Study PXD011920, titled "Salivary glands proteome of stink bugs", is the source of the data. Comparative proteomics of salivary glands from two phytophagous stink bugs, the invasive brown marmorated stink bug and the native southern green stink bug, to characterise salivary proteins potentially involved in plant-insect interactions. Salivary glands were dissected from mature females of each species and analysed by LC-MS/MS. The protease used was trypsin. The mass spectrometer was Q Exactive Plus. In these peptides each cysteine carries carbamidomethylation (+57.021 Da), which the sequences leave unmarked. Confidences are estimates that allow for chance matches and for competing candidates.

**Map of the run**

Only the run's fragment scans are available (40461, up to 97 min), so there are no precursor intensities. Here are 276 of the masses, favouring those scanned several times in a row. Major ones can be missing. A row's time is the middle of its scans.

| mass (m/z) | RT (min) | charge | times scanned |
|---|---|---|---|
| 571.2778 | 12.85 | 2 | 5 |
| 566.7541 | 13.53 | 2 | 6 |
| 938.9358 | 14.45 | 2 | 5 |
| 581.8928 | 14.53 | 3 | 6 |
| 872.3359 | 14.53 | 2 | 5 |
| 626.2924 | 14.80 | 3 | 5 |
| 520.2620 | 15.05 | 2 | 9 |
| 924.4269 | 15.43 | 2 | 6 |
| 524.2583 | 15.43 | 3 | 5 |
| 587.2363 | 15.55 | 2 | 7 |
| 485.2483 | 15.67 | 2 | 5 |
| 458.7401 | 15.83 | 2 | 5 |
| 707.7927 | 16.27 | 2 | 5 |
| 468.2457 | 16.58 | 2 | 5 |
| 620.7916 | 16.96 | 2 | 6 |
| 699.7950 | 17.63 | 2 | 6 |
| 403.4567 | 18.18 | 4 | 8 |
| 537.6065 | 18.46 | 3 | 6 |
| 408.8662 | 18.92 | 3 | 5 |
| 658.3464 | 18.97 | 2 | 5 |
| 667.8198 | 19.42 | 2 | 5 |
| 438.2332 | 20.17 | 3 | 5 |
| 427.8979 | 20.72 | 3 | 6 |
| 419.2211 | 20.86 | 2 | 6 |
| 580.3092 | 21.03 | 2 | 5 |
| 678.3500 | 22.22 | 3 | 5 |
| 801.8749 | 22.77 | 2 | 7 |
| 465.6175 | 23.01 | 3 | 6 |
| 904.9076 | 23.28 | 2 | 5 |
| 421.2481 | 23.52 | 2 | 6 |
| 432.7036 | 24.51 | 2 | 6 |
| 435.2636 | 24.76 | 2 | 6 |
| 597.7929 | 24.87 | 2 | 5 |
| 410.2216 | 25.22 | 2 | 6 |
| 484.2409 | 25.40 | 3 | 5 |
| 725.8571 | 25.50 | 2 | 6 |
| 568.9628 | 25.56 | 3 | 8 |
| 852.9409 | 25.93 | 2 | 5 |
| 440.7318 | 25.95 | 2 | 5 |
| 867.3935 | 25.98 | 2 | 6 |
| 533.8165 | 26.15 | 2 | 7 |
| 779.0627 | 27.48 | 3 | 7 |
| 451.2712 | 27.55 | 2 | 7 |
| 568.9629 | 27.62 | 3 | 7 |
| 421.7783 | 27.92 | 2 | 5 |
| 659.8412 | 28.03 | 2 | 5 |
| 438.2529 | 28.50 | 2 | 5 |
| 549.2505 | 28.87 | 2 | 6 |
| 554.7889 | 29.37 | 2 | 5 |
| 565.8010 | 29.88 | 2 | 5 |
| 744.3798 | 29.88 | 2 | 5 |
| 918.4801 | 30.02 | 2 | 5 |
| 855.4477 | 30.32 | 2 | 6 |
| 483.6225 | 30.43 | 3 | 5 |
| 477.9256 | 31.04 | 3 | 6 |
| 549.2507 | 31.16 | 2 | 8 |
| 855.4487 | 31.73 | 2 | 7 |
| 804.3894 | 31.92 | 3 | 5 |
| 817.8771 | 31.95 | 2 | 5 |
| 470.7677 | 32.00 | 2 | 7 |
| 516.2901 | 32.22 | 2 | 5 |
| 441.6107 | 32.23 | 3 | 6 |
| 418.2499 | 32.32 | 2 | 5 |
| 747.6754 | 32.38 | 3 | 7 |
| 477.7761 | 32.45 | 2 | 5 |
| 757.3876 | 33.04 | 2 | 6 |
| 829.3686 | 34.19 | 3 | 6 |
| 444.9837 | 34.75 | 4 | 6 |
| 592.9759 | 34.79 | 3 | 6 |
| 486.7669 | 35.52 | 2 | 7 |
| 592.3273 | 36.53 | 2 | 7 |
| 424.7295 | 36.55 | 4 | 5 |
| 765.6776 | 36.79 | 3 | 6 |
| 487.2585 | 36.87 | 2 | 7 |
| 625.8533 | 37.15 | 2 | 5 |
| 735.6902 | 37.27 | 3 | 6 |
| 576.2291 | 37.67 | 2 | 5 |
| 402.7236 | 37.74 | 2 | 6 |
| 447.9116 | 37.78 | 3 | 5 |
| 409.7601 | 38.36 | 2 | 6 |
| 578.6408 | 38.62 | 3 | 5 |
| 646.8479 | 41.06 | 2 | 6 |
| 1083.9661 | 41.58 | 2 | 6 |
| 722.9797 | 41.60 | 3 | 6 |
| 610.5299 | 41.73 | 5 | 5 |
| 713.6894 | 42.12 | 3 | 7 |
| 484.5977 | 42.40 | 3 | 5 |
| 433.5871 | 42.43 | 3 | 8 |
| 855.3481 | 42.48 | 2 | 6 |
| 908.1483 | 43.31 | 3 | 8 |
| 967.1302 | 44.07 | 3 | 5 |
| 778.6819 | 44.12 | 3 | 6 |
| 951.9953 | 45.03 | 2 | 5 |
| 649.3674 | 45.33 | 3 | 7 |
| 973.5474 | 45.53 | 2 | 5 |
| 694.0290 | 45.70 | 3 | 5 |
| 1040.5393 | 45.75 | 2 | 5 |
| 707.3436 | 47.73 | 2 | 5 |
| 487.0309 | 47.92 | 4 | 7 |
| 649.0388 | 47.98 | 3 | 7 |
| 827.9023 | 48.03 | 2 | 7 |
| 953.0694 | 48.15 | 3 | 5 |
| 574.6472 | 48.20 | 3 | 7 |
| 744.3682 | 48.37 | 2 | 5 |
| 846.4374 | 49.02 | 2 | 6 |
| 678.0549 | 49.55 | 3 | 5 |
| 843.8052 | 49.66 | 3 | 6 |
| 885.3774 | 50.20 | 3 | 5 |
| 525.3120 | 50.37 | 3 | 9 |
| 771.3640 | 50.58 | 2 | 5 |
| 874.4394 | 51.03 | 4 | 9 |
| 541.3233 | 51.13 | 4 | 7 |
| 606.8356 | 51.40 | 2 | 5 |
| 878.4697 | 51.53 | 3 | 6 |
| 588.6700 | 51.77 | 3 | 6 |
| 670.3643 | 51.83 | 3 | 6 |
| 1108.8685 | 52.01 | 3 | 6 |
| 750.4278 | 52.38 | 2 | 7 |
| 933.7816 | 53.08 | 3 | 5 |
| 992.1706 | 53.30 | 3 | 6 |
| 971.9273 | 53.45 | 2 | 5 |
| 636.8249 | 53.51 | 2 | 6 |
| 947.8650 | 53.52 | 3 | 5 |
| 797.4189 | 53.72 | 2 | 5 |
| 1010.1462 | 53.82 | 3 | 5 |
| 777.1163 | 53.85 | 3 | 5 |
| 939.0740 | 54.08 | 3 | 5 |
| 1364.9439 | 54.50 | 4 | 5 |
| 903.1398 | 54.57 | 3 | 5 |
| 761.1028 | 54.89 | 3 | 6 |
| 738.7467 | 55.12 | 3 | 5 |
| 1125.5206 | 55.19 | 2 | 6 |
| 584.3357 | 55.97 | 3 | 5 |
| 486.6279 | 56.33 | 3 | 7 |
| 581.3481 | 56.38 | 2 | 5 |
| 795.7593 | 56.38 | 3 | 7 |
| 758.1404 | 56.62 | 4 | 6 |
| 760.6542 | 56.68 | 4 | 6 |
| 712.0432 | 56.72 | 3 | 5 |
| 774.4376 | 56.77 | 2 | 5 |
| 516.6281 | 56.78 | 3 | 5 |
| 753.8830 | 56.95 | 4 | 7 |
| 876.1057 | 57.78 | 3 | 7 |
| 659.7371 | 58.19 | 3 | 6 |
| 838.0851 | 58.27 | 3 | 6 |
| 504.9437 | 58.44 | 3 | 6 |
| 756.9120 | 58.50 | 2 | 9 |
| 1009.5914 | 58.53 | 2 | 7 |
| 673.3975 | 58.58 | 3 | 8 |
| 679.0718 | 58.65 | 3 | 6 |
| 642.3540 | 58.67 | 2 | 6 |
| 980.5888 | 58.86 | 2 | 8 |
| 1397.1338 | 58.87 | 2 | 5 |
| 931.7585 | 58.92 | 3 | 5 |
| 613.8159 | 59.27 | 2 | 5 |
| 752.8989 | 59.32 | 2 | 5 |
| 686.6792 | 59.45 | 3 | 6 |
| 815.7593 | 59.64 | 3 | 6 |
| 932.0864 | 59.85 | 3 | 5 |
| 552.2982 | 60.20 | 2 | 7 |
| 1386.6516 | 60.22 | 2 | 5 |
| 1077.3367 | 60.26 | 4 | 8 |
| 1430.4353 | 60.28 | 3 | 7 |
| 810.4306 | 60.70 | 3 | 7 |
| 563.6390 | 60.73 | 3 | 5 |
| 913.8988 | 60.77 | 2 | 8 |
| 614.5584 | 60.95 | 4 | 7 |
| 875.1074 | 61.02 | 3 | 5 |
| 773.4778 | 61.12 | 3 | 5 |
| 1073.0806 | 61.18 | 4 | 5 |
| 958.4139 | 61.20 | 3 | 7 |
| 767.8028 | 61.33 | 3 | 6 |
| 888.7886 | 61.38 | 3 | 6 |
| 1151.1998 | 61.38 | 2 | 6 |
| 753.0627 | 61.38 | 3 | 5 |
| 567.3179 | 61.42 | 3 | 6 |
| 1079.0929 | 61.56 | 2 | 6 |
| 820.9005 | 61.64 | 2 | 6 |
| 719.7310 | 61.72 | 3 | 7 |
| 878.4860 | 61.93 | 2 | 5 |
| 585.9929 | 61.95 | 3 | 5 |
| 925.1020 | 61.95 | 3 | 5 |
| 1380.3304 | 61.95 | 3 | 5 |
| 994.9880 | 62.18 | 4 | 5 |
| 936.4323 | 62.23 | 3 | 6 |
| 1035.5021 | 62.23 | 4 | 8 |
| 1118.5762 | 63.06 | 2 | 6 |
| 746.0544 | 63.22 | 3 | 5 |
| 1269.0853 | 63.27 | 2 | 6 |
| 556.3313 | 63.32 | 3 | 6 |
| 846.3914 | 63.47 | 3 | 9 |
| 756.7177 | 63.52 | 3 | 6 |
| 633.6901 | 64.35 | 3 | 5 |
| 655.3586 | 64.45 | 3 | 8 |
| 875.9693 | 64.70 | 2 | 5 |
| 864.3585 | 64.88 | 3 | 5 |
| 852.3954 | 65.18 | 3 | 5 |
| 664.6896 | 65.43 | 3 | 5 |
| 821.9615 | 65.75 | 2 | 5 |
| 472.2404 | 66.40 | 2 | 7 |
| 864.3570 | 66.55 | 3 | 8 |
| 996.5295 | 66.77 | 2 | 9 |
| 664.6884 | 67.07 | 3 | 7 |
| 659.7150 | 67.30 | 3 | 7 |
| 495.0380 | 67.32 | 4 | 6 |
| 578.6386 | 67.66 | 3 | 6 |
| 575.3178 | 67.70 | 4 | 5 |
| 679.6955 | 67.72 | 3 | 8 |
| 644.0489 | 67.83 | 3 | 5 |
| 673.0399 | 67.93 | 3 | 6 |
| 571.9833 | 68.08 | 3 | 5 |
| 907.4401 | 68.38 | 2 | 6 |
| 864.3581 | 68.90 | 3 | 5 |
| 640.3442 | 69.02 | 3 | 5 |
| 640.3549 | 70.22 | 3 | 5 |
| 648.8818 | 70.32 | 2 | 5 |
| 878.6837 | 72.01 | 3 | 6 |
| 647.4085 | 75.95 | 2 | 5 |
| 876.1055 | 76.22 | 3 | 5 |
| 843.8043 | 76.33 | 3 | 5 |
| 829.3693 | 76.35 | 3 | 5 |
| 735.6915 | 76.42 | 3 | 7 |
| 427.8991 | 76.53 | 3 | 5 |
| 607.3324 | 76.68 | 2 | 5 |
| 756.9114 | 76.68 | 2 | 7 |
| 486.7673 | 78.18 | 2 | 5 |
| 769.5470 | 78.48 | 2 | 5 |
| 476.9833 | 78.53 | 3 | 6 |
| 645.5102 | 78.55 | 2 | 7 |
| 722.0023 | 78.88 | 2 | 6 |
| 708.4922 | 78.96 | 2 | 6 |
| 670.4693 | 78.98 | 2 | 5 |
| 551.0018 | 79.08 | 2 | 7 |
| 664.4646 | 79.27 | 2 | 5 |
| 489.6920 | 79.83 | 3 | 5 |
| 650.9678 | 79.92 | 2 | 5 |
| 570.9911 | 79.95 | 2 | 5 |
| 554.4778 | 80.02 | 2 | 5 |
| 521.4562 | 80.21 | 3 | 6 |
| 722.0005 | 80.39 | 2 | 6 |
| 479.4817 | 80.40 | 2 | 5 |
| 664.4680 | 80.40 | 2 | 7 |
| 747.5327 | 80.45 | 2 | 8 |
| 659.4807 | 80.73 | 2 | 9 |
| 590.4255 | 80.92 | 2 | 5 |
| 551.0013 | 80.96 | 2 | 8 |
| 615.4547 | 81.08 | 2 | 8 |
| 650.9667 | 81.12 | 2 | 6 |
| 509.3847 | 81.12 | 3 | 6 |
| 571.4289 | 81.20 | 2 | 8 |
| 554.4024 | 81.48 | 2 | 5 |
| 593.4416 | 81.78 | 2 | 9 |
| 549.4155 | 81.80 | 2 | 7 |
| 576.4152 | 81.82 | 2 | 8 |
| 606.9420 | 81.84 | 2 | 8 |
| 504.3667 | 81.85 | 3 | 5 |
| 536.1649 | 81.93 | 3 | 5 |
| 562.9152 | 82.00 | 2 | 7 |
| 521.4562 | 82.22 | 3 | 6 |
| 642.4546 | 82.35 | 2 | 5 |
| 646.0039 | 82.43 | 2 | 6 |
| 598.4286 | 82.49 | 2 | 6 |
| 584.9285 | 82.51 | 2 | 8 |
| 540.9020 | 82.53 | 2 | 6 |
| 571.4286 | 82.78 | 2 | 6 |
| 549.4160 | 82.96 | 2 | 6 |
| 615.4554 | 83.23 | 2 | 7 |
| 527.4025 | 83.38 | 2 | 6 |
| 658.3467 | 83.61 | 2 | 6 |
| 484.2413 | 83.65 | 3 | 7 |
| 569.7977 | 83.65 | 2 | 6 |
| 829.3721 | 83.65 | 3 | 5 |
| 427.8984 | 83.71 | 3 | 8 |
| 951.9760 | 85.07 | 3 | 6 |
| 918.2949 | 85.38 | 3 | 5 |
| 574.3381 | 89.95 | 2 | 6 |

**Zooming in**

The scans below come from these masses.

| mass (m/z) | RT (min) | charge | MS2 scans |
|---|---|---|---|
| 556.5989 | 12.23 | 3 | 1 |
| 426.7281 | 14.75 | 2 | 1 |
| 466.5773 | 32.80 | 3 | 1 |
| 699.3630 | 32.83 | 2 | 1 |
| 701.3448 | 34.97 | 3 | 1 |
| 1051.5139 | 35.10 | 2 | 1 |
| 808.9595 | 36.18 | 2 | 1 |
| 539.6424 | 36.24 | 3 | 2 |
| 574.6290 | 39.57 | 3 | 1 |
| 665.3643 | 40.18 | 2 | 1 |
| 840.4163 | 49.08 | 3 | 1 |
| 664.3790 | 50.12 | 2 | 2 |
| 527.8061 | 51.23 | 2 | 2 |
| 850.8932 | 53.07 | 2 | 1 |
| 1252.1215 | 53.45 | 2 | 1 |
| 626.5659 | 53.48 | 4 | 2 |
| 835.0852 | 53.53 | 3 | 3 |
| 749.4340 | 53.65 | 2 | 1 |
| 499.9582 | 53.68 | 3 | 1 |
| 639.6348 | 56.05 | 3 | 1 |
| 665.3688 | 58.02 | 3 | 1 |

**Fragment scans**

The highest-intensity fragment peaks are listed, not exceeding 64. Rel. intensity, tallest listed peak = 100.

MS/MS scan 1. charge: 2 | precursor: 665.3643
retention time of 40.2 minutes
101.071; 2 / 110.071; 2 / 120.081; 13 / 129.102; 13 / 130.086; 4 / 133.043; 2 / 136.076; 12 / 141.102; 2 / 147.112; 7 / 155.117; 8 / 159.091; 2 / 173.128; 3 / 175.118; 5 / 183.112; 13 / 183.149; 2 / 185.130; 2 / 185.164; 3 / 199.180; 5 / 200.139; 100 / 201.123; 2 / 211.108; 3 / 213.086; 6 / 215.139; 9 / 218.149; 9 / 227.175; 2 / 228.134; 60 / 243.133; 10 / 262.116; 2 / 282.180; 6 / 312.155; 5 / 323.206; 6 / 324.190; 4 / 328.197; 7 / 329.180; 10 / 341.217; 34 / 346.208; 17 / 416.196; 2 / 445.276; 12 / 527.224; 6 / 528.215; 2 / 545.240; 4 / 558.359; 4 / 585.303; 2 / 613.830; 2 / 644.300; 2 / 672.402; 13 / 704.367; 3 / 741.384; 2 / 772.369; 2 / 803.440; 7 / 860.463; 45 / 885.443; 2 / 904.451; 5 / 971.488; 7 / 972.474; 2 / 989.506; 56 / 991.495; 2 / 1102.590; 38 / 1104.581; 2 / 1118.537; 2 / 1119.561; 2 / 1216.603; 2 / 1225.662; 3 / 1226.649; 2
Matched peaks: imm. Q (101.071); y1-H2O (129.102); y1-NH3 (130.086); y1 (147.112); internal LL-CO (199.180); a2 (200.139); y2-NH3 (201.123); b2-NH3 (211.108); internal LE-CO (215.139); y2 (218.149); internal LL (227.175); b2 (228.134); internal LE (243.133); b3-H2O (323.206); b3-NH3 (324.190); y3-H2O (328.197); y3-NH3 (329.180); b3 (341.217); y3 (346.208); internal GMNL (416.196); y4 (445.276); y5 (558.359); y6 (672.402); b7 (772.369); y7 (803.440); y8 (860.463); b8 (885.443); y9-H2O (971.488); y9-NH3 (972.474); y9 (989.506); y10 (1102.590)
Possible identities: {"NLLEGMNLVQAK": 0.99}

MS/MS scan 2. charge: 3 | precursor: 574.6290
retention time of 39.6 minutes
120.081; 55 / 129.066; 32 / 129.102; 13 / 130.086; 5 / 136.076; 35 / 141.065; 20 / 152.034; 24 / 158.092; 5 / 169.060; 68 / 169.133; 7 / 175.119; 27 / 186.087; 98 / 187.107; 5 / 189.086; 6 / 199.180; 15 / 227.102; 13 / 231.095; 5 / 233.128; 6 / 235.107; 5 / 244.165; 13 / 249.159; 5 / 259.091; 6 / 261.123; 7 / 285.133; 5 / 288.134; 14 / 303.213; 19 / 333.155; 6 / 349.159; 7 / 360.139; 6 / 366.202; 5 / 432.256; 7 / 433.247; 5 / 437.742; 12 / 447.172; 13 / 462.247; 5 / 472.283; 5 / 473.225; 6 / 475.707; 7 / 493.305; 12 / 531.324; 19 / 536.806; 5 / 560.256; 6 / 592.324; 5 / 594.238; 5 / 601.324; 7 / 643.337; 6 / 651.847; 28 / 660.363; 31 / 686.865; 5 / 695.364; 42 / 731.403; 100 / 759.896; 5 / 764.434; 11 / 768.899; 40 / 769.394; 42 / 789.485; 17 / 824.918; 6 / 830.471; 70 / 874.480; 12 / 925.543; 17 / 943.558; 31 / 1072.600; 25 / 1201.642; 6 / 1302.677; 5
Matched peaks: imm. F (120.081); a2 (158.092); b2-NH3 (169.060); y1 (175.119); b2 (186.087); internal ST (189.086); internal FS (235.107); internal EE (259.091); y2 (303.213); b3 (333.155); internal TEE (360.139); y6 2+ (366.202); y3 (432.256); internal STEE (447.172); y8 2+ (472.283); internal TEEL (473.225); y4 (531.324); y9 2+ (536.806); y10-H2O 2+ (592.324); y10 2+ (601.324); y5-NH3 (643.337); y11 2+ (651.847); y5 (660.363); y12 2+ (695.364); y6 (731.403); y13-H2O 2+ (759.896); y13 2+ (768.899); y13 2+ isotope (769.394); y7 (830.471); y8-H2O (925.543); y8 (943.558); y9 (1072.600); y10 (1201.642); y11 (1302.677)
Possible identities: {"GQFSTEELVAEVEKR": 0.99}

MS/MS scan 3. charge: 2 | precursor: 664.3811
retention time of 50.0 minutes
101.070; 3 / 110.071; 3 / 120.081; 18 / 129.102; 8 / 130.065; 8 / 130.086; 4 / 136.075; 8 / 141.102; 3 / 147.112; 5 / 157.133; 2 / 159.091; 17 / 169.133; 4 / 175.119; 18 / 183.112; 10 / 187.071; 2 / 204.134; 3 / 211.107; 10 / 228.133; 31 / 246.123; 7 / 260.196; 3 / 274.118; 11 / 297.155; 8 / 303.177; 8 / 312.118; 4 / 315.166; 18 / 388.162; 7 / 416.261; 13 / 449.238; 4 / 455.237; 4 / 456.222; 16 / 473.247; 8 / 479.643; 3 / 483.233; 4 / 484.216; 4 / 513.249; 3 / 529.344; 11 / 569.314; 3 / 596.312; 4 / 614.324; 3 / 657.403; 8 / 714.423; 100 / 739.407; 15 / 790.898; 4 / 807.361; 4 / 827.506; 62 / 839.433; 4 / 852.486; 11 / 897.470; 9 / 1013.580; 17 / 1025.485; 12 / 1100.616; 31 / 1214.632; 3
Matched peaks: imm. Q (101.070); imm. W (159.091); y1 (175.119); b2-NH3 (211.107); b2 (228.133); internal SW-CO (246.123); internal SW (274.118); b3-H2O (297.155); y2 (303.177); b3 (315.166); internal NSW (388.162); y3 (416.261); b4-H2O (483.233); b4-NH3 (484.216); y4 (529.344); b5-H2O (596.312); b5 (614.324); y5 (657.403); y6 (714.423); y7 (827.506); y8 (1013.580); y9 (1100.616)
Possible identities: {"LNSWLGQILQR": 0.99}

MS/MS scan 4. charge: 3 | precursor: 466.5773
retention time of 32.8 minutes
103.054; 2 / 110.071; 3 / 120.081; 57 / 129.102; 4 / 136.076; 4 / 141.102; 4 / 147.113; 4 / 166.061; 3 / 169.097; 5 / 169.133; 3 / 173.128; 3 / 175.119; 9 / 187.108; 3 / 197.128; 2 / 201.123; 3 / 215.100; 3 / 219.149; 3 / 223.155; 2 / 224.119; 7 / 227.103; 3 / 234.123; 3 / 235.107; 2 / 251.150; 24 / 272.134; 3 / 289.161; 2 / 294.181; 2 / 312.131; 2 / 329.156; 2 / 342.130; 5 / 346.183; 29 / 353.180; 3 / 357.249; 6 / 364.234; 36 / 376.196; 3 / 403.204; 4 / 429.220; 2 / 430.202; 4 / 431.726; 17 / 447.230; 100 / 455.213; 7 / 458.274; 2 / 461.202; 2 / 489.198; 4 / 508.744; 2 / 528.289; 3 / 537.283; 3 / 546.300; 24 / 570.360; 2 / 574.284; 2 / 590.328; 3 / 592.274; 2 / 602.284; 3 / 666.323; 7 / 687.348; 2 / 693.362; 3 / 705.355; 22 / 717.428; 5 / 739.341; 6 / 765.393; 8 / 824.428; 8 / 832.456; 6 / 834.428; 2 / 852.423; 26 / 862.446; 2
Matched peaks: imm. H (110.071); imm. F (120.081); internal VT-CO (173.128); y1 (175.119); internal VT (201.123); a2 (223.155); y4 2+ (224.119); internal PE (227.103); b2 (251.150); y2-NH3 (272.134); y2 (289.161); y3-NH3 (329.156); internal PED (342.130); y3 (346.183); b6 2+ (353.180); b3 (364.234); y4-H2O (429.220); y4-NH3 (430.202); y4 (447.230); internal LPED (455.213); internal PEDF (489.198); y9-H2O 2+ (508.744); y5-H2O (528.289); y5 (546.300); y10 2+ (574.284); b5 (590.328); b6-H2O (687.348); y6 (693.362); b6 (705.355); a7 (824.428); b7 (852.423)
Possible identities: {"IHLPEDFVTGNR": 0.99}
Likely also present: VDFNVPLK/2 at m/z 466.27, with y1 (147.113); b2 (215.100); y3 (357.249); y5 (570.360); y6 (717.428); y7 (832.456)

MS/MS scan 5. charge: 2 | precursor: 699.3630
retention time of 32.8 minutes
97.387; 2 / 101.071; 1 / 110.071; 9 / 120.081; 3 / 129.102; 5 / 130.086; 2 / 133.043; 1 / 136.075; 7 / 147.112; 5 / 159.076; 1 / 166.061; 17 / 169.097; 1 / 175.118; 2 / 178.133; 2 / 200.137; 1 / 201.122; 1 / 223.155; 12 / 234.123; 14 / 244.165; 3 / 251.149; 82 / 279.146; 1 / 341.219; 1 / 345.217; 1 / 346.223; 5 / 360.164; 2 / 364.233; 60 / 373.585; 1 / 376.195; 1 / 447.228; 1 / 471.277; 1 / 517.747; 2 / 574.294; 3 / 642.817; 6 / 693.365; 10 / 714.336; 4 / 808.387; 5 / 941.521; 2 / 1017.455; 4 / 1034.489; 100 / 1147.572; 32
The same neutral mass as scan 4, at another charge and at about the same time. The peaks in common include that scan's b2, b3, y1, y4, y6 and y10 2+.
Matched peaks: imm. H (110.071); imm. F (120.081); internal TG (159.076); y1 (175.118); internal VT (201.122); a2 (223.155); b2 (251.149); b3-H2O (346.223); b3 (364.233); y4 (447.228); y9 2+ (517.747); y10 2+ (574.294); y11 2+ (642.817); y6 (693.365); y7 (808.387); y9-NH3 (1017.455); y9 (1034.489); y10 (1147.572)
Possible identities: {"IHLPEDFVTGNR": 0.99}

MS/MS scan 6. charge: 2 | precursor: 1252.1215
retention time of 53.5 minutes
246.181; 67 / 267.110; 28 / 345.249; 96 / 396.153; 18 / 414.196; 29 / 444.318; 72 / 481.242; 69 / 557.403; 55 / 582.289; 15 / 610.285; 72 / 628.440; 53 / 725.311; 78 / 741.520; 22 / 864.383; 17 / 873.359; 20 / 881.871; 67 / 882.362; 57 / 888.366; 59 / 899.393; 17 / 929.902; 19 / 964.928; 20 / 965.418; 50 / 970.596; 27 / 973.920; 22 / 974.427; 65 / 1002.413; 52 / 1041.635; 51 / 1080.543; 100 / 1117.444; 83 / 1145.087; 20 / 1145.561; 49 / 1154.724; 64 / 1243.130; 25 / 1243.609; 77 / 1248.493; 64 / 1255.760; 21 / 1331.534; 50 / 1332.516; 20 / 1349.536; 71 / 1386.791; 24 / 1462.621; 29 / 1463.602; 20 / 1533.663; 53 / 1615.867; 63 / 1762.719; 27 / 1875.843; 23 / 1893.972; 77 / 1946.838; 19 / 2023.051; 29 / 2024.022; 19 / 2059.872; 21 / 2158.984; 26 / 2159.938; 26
Matched peaks: y2 (246.181); internal EH (267.110); y3 (345.249); internal EHE (396.153); internal LAND (414.196); y4 (444.318); b4 (481.242); y5 (557.403); a5 (582.289); b5 (610.285); y6 (628.440); b6 (725.311); y7 (741.520); b15-NH3 2+ (873.359); b15 2+ (881.871); b7 (888.366); b16-NH3 2+ (929.902); b17-H2O 2+ (964.928); b17-NH3 2+ (965.418); y9 (970.596); b17 2+ (973.920); a8 (974.427); b8 (1002.413); y10 (1041.635); y19 2+ (1080.543); b9 (1117.444); y11 (1154.724); precursor-H2O 2+ (1243.130); precursor-NH3 2+ (1243.609); b10 (1248.493); y12 (1255.760); b11-H2O (1331.534); b11-NH3 (1332.516); b11 (1349.536); y13 (1386.791); b12 (1462.621); b13 (1533.663); y15 (1615.867); b15 (1762.719); b16 (1875.843); y17 (1893.972); b17 (1946.838); b19 (2158.984)
Possible identities: {"TIEHEN(deam)YNDMTLANDIALVVVK": 0.98}

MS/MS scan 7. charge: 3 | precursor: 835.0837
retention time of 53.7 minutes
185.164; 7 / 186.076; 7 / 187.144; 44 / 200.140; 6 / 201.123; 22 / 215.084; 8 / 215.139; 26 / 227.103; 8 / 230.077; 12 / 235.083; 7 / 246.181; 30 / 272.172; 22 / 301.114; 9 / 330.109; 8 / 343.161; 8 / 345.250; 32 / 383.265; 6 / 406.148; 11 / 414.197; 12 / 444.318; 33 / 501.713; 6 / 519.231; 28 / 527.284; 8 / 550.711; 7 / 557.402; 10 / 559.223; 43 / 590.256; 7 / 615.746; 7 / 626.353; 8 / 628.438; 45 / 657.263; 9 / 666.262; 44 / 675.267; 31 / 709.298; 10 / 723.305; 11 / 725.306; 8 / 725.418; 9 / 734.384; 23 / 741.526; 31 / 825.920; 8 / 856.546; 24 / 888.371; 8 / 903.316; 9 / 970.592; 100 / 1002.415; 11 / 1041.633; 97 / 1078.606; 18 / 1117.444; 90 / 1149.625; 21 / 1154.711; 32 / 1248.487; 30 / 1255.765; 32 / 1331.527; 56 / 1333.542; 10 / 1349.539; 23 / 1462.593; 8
The same neutral mass as scan 6, at another charge and at about the same time. Recurring here: scan 6's y4, y5, y6, y7, y9, y10, y11 and y12.
Matched peaks: a2 (187.144); b2 (215.139); internal ND (230.077); y2 (246.181); internal AND (301.114); internal NDI (343.161); y3 (345.250); internal ALVV (383.265); internal LAND (414.197); y4 (444.318); b8 2+ (501.713); b9-NH3 2+ (550.711); y5 (557.402); b9 2+ (559.223); b10-H2O 2+ (615.746); y6 (628.438); b11-H2O 2+ (666.262); b11 2+ (675.267); b12-NH3 2+ (723.305); b6 (725.306); y7 (741.526); y8 (856.546); b7 (888.371); y9 (970.592); b8 (1002.415); y10 (1041.633); b9 (1117.444); y11 (1154.711); b10 (1248.487); y12 (1255.765); b11-H2O (1331.527); b11 (1349.539); b12 (1462.593)
Possible identities: {"TIEHEN(deam)YNDMTLANDIALVVVK": 0.95}

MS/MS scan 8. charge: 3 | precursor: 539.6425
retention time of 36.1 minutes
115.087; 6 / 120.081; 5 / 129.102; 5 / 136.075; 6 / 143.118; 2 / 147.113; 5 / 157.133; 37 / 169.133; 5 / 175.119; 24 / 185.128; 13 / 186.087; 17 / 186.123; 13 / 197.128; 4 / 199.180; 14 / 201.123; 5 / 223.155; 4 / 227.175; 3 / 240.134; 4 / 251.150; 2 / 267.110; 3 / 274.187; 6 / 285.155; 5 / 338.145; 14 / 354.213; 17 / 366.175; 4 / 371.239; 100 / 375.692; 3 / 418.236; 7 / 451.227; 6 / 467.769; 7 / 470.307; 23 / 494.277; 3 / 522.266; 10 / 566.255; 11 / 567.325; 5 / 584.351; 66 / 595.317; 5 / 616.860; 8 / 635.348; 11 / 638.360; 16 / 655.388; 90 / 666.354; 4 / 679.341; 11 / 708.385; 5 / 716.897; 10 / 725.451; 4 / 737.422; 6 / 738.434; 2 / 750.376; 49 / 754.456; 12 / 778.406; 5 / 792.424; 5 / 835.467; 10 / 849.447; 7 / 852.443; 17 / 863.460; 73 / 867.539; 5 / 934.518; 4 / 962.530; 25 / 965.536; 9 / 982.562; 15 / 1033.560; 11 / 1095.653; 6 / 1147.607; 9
Matched peaks: a2 (157.133); internal VP-CO (169.133); y1 (175.119); b2 (185.128); internal AN (186.087); y3 2+ (186.123); internal VP (197.128); internal HI-CO (223.155); internal HI (251.150); internal EH (267.110); y2 (274.187); internal VAN (285.155); internal AEH (338.145); y3-NH3 (354.213); internal HID (366.175); y3 (371.239); b7 2+ (375.692); internal LAEH (451.227); y4 (470.307); b5 (522.266); y5-NH3 (567.325); y5 (584.351); y11 2+ (616.860); b6 (635.348); y6-NH3 (638.360); y6 (655.388); y13-NH3 2+ (708.385); y13 2+ (716.897); y7-NH3 (737.422); b7 (750.376); y7 (754.456); a8 (835.467); b8 (863.460); y8 (867.539); b9 (962.530); y9-NH3 (965.536); y9 (982.562); b10 (1033.560); y10 (1095.653); b11 (1147.607)
Possible identities: {"ALAEHIDLVANVPVR": 0.99}

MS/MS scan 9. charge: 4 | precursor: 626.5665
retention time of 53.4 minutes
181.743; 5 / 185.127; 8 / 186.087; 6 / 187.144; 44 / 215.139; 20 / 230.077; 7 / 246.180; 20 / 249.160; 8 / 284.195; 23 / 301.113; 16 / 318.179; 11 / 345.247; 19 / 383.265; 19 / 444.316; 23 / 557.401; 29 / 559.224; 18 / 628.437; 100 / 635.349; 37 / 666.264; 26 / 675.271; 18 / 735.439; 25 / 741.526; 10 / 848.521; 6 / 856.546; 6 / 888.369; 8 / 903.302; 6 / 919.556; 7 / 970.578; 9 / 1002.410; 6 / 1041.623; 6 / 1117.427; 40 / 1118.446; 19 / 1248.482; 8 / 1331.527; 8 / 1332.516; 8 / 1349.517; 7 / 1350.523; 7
Same neutral mass as scan 7, at another charge and at about the same time. Shared peaks include scan 7's y3, y4, y5, y6, y7, y8, y9 and y10.
Matched peaks: internal LA (185.127); internal AN (186.087); a2 (187.144); b2 (215.139); internal ND (230.077); y2 (246.180); internal ALV (284.195); internal AND (301.113); y3 (345.247); internal ALVV (383.265); y4 (444.316); y5 (557.401); b9 2+ (559.224); y6 (628.437); b11-H2O 2+ (666.264); b11 2+ (675.271); y7 (741.526); y8 (856.546); b7 (888.369); y9 (970.578); b8 (1002.410); y10 (1041.623); b9 (1117.427); b10 (1248.482); b11-H2O (1331.527); b11-NH3 (1332.516); b11 (1349.517); b11 isotope (1350.523)
Possible identities: {"TIEHEN(deam)YNDMTLANDIALVVVK": 0.80, "TIEHENYN(deam)DMTLANDIALVVVK": 0.10}
Localization is not certain.

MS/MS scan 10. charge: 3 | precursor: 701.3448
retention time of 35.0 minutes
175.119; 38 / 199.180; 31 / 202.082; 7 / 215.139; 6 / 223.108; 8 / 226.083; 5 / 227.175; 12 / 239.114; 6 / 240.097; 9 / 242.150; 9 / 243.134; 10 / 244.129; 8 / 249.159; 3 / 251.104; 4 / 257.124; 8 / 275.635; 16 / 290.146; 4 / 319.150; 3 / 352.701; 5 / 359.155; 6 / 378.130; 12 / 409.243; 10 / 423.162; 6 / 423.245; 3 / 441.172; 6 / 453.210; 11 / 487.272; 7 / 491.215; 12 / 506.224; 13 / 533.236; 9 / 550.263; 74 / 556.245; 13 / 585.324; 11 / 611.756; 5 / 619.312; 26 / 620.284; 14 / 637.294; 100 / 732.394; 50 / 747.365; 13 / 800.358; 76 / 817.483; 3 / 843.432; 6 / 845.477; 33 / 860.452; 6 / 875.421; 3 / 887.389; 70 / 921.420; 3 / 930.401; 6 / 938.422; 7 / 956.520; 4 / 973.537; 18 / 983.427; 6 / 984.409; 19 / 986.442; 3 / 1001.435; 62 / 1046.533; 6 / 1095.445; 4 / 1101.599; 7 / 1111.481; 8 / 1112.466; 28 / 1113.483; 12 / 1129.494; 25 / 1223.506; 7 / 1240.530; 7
Matched peaks: y1 (175.119); a2 (199.180); internal NS (202.082); internal SY-CO (223.108); b2 (227.175); internal LQ (242.150); internal KD (244.129); internal SY (251.104); internal QQ (257.124); y4 2+ (275.635); y2 (290.146); y5 2+ (319.150); internal KDD (359.155); internal DDF (378.130); b7 2+ (423.245); y3 (453.210); b8 2+ (487.272); internal DDFL (491.215); internal KDDF (506.224); y4-NH3 (533.236); y4 (550.263); y9-H2O 2+ (556.245); b5 (585.324); y5 (637.294); b6 (732.394); y6 (800.358); a7 (817.483); b7 (845.477); y7 (887.389); y15 2+ (938.422); b8-NH3 (956.520); b8 (973.537); y8-H2O (983.427); y8-NH3 (984.409); y8 (1001.435); b9 (1101.599); y9-H2O (1111.481); y9-NH3 (1112.466); y9 (1129.494); y10-NH3 (1240.530)
Possible identities: {"LLKDDFLQQNSYSPYDR": 0.99}

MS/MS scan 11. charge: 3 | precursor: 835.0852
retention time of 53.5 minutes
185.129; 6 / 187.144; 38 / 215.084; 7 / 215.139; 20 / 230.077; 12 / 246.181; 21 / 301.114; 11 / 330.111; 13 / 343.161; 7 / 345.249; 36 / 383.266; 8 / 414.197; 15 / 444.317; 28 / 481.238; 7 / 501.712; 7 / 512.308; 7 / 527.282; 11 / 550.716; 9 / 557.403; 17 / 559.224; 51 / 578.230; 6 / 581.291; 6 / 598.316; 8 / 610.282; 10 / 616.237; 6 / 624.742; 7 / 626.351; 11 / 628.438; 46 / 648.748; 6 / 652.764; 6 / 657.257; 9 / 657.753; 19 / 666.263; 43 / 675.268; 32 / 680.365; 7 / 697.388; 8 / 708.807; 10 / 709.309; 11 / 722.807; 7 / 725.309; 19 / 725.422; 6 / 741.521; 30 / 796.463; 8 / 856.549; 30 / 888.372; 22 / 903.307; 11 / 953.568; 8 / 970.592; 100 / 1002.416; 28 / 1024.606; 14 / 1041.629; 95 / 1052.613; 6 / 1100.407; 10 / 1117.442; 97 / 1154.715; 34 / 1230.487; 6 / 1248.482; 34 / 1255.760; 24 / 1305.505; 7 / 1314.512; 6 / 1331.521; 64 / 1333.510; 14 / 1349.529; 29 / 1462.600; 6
The same precursor as scan 7 and at about the same time. The peaks in common include that scan's y5, y6, y7, y8, y9, y10, y11 and y12.
Matched peaks: internal LA (185.129); a2 (187.144); b2 (215.139); internal ND (230.077); y2 (246.181); internal AND (301.114); internal NDI (343.161); y3 (345.249); internal ALVV (383.266); internal LAND (414.197); y4 (444.317); b4 (481.238); b8 2+ (501.712); y10-H2O 2+ (512.308); b9-NH3 2+ (550.716); y5 (557.403); b9 2+ (559.224); b5 (610.282); b10-NH3 2+ (616.237); b10 2+ (624.742); y6 (628.438); b11-H2O 2+ (666.263); b11 2+ (675.268); b12-H2O 2+ (722.807); b6 (725.309); y7 (741.521); y8 (856.549); b7 (888.372); y9-NH3 (953.568); y9 (970.592); b8 (1002.416); y10-NH3 (1024.606); y10 (1041.629); b9-NH3 (1100.407); b9 (1117.442); y11 (1154.715); b10 (1248.482); y12 (1255.760); b11-H2O (1331.521); b11 (1349.529)
Possible identities: {"TIEHEN(deam)YNDMTLANDIALVVVK": 0.99}

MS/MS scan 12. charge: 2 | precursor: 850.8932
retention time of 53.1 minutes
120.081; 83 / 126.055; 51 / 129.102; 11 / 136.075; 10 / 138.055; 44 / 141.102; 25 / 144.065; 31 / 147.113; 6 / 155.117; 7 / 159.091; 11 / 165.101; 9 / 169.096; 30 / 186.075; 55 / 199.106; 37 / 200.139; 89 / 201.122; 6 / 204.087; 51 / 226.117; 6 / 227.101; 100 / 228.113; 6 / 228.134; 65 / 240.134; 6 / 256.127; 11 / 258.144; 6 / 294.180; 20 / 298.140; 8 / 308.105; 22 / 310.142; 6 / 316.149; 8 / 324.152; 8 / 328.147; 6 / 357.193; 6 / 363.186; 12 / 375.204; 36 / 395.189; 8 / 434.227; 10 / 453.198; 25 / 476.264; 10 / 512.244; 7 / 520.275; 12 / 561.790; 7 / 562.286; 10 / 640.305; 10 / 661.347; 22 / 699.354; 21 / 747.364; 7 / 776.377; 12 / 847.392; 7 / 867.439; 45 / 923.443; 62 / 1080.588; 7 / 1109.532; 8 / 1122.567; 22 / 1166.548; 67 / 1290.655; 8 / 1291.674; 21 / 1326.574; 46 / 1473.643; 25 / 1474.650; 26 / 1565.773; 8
Matched peaks: imm. F (120.081); y1-H2O (129.102); y1 (147.113); imm. W (159.091); a2 (200.139); internal LS (201.122); b2 (228.134); y2-H2O (258.144); internal FC (308.105); b3-H2O (357.193); y3 (363.186); b3 (375.204); y4 (476.264); y6 (661.347); y7 (776.377); y8 (923.443); y9 (1109.532); y10 (1166.548); y11 (1326.574); y12 (1473.643); y12 isotope (1474.650)
Possible identities: {"NLFCGWFDANLSEK": 0.99}

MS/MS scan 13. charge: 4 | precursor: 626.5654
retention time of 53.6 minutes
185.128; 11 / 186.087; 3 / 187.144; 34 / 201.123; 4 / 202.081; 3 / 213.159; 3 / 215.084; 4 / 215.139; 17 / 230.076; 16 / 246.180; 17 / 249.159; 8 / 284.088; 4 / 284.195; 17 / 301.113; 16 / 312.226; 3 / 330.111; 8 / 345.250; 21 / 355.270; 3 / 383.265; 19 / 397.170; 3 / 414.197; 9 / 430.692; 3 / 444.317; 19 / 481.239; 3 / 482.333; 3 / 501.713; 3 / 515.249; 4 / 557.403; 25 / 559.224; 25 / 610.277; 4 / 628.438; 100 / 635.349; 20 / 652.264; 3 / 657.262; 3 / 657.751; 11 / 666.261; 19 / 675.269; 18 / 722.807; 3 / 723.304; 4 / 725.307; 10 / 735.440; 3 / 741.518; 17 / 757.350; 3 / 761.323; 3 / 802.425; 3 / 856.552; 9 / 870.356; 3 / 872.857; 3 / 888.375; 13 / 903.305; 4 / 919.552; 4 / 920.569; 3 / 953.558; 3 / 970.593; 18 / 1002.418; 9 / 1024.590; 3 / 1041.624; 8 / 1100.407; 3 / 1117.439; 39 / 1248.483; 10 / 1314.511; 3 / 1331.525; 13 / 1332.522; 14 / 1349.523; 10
Same neutral mass as scan 11, in a different charge state and at about the same time. Shared peaks include scan 11's y3, y4, y5, y6, y7, y8, y9 and y10.
Matched peaks: internal LA (185.128); internal AN (186.087); a2 (187.144); internal ND-CO (202.081); internal LV (213.159); b2 (215.139); internal ND (230.076); y2 (246.180); internal ALV (284.195); internal AND (301.113); internal LVV (312.226); y3 (345.250); internal ALVV (383.265); internal LAND (414.197); y4 (444.317); b4 (481.239); b8 2+ (501.713); y5 (557.403); b9 2+ (559.224); b5 (610.277); y6 (628.438); b11-H2O 2+ (666.261); b11 2+ (675.269); b12-H2O 2+ (722.807); b12-NH3 2+ (723.304); b6 (725.307); y7 (741.518); y8 (856.552); b7-H2O (870.356); b15-H2O 2+ (872.857); b7 (888.375); y9-NH3 (953.558); y9 (970.593); b8 (1002.418); y10-NH3 (1024.590); y10 (1041.624); b9-NH3 (1100.407); b9 (1117.439); b10 (1248.483); b11-H2O (1331.525); b11-NH3 (1332.522); b11 (1349.523)
Possible identities: {"TIEHEN(deam)YNDMTLANDIALVVVK": 0.99}

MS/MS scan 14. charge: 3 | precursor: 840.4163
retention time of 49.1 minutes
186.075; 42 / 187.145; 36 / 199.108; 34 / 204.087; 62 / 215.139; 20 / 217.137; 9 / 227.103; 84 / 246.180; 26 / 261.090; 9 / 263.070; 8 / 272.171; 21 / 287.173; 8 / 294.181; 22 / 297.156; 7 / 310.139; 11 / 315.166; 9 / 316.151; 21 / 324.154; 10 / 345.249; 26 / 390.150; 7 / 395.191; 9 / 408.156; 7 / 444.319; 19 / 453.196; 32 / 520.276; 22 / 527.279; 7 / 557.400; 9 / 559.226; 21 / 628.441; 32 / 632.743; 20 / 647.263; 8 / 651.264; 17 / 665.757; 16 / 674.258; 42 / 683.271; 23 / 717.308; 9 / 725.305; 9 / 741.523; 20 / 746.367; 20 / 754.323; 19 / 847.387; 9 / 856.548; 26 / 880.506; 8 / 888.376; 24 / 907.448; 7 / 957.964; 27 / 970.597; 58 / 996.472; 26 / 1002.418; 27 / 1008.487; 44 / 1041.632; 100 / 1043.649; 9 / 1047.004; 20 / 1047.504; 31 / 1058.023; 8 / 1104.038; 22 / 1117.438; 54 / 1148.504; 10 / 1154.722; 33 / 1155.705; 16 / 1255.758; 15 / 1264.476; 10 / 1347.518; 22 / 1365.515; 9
Against scan 11, this peptide measures about 15.99 Da heavier. The peaks in common include scan 11's y5, y6, y7, y8, y9, y10, y11 and y12. Moved by the same mass, divided by the ion's charge: that scan's b10 to 1264.476, b10 2+ to 632.743, b11 to 1365.515, b11 2+ to 683.271.
Matched peaks: a2 (187.145); b2 (215.139); y2 (246.180); internal DM(ox) (263.070); y3 (345.249); y4 (444.319); y5 (557.400); b9 2+ (559.226); y6 (628.441); b10 2+ (632.743); b11-H2O 2+ (674.258); b11 2+ (683.271); b6 (725.305); y7 (741.523); y8 (856.548); b7 (888.376); y9 (970.597); b8 (1002.418); y10 (1041.632); b9 (1117.438); y11 (1154.722); y12 (1255.758); b10 (1264.476); b11-H2O (1347.518); b11 (1365.515)
Possible identities: {"TIEHEN(deam)YNDM(ox)TLANDIALVVVK": 0.95}

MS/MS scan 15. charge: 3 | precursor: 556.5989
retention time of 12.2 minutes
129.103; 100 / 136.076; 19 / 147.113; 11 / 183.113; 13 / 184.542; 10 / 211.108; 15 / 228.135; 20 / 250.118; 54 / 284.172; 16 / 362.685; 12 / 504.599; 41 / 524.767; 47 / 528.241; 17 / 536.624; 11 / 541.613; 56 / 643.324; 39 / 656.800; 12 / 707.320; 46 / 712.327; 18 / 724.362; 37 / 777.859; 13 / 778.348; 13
Matched peaks: y1-H2O (129.103); y1 (147.113); b2-NH3 (211.108); b2 (228.135); y2 (284.172); y6 2+ (362.685); y4 (528.241); y11 2+ (656.800); y6 (724.362); y13 2+ (777.859)
Possible identities: {"LNQACDKNPVDEHK": 0.99}

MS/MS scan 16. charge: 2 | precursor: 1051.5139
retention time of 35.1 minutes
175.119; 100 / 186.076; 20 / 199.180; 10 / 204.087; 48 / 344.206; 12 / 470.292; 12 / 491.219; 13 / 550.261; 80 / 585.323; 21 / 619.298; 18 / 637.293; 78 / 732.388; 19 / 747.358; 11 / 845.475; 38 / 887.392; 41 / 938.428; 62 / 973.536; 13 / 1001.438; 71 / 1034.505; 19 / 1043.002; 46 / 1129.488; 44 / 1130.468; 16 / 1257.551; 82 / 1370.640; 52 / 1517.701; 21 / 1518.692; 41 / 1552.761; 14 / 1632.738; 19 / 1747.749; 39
The same neutral mass as scan 10, in a different charge state and at about the same time. Recurring here: scan 10's b8, y1, y4, y5, y7, y8, y9 and y15 2+.
Matched peaks: y1 (175.119); a2 (199.180); b4 (470.292); y4 (550.261); b5 (585.323); y5 (637.293); b6 (732.388); b7 (845.475); y7 (887.392); y15 2+ (938.428); b8 (973.536); y8 (1001.438); precursor-NH3 2+ (1043.002); y9 (1129.488); y10 (1257.551); y11 (1370.640); y12 (1517.701); b13 (1552.761); y13 (1632.738); y14 (1747.749)
Possible identities: {"LLKDDFLQQNSYSPYDR": 0.99}

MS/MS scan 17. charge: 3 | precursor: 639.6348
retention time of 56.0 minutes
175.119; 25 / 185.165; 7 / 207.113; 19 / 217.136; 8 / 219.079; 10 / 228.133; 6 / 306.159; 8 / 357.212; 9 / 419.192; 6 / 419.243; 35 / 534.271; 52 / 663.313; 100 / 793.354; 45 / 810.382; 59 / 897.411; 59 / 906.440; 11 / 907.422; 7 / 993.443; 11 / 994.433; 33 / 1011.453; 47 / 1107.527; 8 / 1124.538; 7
Matched peaks: y1 (175.119); internal MS (219.079); internal LN (228.133); y2 (306.159); b3 (357.212); y3 (419.243); y4 (534.271); y5 (663.313); b7 (793.354); y6 (810.382); y7 (897.411); b8 (906.440); y8-H2O (993.443); y8-NH3 (994.433); y8 (1011.453); y9 (1124.538)
Possible identities: {"IKDMSSMLNSFEDLMR": 0.99}

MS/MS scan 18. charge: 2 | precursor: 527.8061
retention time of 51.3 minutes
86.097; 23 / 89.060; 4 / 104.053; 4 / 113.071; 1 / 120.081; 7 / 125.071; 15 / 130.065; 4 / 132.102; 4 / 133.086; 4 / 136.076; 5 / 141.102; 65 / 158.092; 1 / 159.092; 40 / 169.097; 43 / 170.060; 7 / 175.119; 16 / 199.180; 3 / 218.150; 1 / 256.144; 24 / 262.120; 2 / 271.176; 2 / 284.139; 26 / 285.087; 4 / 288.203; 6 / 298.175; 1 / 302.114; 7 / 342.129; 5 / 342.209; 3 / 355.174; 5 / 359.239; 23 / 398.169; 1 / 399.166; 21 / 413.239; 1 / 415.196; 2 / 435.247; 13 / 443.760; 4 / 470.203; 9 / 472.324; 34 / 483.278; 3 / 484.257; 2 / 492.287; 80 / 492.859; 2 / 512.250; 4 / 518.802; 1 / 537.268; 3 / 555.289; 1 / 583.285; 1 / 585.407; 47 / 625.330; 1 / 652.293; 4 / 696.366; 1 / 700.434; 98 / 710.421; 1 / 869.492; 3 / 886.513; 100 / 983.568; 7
Matched peaks: imm. L/I (86.097); a2 (141.102); y1-NH3 (158.092); imm. W (159.092); b2 (169.097); y1 (175.119); internal PW-CO (256.144); y2-NH3 (271.176); internal PW (284.139); y2 (288.203); internal WD (302.114); b3 (355.174); y3 (359.239); internal PWD (399.166); internal DLLA (413.239); internal WDL (415.196); y7-NH3 2+ (435.247); y7 2+ (443.760); b4 (470.203); y4 (472.324); y8-H2O 2+ (483.278); y8 2+ (492.287); internal PWDL (512.250); precursor-H2O 2+ (518.802); a5 (555.289); b5 (583.285); y5 (585.407); internal PWDLL (625.330); b6 (696.366); y6 (700.434); y7-NH3 (869.492); y7 (886.513); y8 (983.568)
Possible identities: {"APWDLLALR": 0.99}

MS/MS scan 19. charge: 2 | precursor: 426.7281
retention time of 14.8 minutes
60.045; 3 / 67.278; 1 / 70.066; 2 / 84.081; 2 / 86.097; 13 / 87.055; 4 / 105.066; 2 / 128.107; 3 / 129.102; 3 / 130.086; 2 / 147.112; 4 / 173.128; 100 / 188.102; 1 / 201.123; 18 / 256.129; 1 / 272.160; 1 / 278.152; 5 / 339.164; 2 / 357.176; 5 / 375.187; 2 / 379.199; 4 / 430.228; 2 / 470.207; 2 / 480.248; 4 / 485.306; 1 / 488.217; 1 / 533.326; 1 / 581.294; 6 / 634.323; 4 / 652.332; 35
Matched peaks: a1 (60.045); imm. K-NH3 (84.081); imm. L/I (86.097); y1-H2O (129.102); y1-NH3 (130.086); y1 (147.112); a2 (173.128); b2 (201.123); b3 (272.160); y2 (278.152); internal ATTT (375.187); y3 (379.199); y4 (480.248); y5 (581.294); y6-H2O (634.323); y6 (652.332)
Possible identities: {"SIATTTMK": 0.99}

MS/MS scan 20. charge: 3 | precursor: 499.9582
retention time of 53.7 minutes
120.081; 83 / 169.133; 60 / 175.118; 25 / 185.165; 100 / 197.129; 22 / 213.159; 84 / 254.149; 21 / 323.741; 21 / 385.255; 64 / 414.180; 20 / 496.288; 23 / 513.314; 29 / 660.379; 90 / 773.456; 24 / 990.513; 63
Matched peaks: imm. F (120.081); internal VP-CO (169.133); y1 (175.118); a2 (185.165); internal VP (197.129); b2 (213.159); internal PVG (254.149); y3 (385.255); internal PVGC (414.180); y4-NH3 (496.288); y4 (513.314); y5 (660.379); y6 (773.456); y8 (990.513)
Possible identities: {"LVVPVGCLFQPLR": 0.99}

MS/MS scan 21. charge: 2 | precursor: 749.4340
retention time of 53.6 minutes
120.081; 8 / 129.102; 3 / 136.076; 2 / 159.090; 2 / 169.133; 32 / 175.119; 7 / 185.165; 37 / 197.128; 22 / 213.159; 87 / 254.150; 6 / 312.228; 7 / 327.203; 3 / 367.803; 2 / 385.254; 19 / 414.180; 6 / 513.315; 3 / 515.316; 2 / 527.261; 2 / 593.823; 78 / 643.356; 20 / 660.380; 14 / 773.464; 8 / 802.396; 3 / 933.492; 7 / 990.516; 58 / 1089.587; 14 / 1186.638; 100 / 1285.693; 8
Same neutral mass as scan 20, at another charge and at about the same time. Recurring here: that scan's b2, y1, y3, y4, y5, y6 and y8.
Matched peaks: imm. F (120.081); internal VP-CO (169.133); y1 (175.119); a2 (185.165); internal VP (197.128); b2 (213.159); internal PVG (254.150); b3 (312.228); y3 (385.254); internal PVGC (414.180); y4 (513.315); internal PVGCL (527.261); y10 2+ (593.823); y11 2+ (643.356); y5 (660.380); y6 (773.464); y7 (933.492); y8 (990.516); y9 (1089.587); y10 (1186.638)
Possible identities: {"LVVPVGCLFQPLR": 0.99}

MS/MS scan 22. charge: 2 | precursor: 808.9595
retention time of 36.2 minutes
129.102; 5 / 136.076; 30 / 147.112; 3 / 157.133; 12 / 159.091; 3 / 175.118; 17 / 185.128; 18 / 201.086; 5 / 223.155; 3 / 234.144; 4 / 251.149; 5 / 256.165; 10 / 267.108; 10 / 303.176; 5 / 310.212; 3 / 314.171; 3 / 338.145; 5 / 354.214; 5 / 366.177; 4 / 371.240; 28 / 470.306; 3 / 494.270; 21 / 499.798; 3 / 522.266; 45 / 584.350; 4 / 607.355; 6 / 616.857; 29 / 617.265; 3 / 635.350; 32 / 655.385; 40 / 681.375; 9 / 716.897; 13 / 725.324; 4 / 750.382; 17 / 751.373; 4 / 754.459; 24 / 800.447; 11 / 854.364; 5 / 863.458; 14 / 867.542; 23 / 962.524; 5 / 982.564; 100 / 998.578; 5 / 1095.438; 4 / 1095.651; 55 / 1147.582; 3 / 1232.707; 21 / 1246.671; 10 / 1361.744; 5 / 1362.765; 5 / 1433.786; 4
Same neutral mass as scan 8, at another charge and at about the same time. Shared peaks include scan 8's y5, y6, y7, y8, y9, y10, y11 2+ and y13 2+.
Matched peaks: a2 (157.133); y1 (175.118); b2 (185.128); internal AE (201.086); internal HI-CO (223.155); internal HI (251.149); b3 (256.165); internal EH (267.108); internal LAE (314.171); internal AEH (338.145); y3-NH3 (354.214); internal HID (366.177); y3 (371.240); y4 (470.306); a5 (494.270); b5 (522.266); y5 (584.350); a6 (607.355); y11 2+ (616.857); b6 (635.350); y6 (655.385); y12 2+ (681.375); y13 2+ (716.897); b7 (750.382); y7 (754.459); precursor-NH3 2+ (800.447); b8 (863.458); y8 (867.542); b9 (962.524); y9 (982.564); y10 (1095.651); y11 (1232.707); b12 (1246.671); y12 (1361.744)
Possible identities: {"ALAEHIDLVANVPVR": 0.99}

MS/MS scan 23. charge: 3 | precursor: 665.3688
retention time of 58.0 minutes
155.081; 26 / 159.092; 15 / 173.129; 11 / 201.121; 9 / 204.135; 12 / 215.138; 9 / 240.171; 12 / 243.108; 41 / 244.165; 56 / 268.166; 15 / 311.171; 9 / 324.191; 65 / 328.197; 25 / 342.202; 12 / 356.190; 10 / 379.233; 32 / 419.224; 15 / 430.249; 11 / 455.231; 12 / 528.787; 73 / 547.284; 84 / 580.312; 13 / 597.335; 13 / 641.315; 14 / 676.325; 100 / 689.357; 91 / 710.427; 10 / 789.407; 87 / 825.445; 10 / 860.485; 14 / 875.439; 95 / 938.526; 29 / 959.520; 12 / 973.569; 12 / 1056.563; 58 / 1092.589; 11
Matched peaks: internal PG (155.081); y2 (204.135); b3 (243.108); internal LPG (268.166); a4 (328.197); internal LLD (342.202); b4 (356.190); y4 (419.224); y11 2+ (528.787); y6 (547.284); b6-NH3 (580.312); b6 (597.335); y7 (676.325); b7 (710.427); y8 (789.407); b8 (825.445); b9 (938.526); y10 (959.520); y11 (1056.563); b11 (1092.589)
Possible identities: {"GANIQLLDLPGIIEGASQGK": 0.99}

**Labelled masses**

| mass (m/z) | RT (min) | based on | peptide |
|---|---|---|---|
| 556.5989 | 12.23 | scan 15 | LNQACDKNPVDEHK |
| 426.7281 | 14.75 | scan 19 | SIATTTMK |
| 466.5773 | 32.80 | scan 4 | IHLPEDFVTGNR |
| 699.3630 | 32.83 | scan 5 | IHLPEDFVTGNR |
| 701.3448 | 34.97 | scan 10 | LLKDDFLQQNSYSPYDR |
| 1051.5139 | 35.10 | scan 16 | LLKDDFLQQNSYSPYDR |
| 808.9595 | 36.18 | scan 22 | ALAEHIDLVANVPVR |
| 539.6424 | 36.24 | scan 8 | ALAEHIDLVANVPVR |
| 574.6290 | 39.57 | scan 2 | GQFSTEELVAEVEKR |
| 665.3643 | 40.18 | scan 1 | NLLEGMNLVQAK |
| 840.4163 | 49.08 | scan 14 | TIEHEN(deam)YNDM(ox)TLANDIALVVVK |
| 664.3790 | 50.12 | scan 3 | LNSWLGQILQR |
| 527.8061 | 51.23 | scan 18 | APWDLLALR |
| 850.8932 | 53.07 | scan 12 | NLFCGWFDANLSEK |
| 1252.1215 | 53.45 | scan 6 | TIEHEN(deam)YNDMTLANDIALVVVK |
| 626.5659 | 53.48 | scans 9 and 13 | TIEHEN(deam)YNDMTLANDIALVVVK |
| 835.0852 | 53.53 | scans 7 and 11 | TIEHEN(deam)YNDMTLANDIALVVVK |
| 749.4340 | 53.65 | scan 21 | LVVPVGCLFQPLR |
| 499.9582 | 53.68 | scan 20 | LVVPVGCLFQPLR |
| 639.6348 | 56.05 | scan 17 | IKDMSSMLNSFEDLMR |
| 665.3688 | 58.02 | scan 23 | GANIQLLDLPGIIEGASQGK |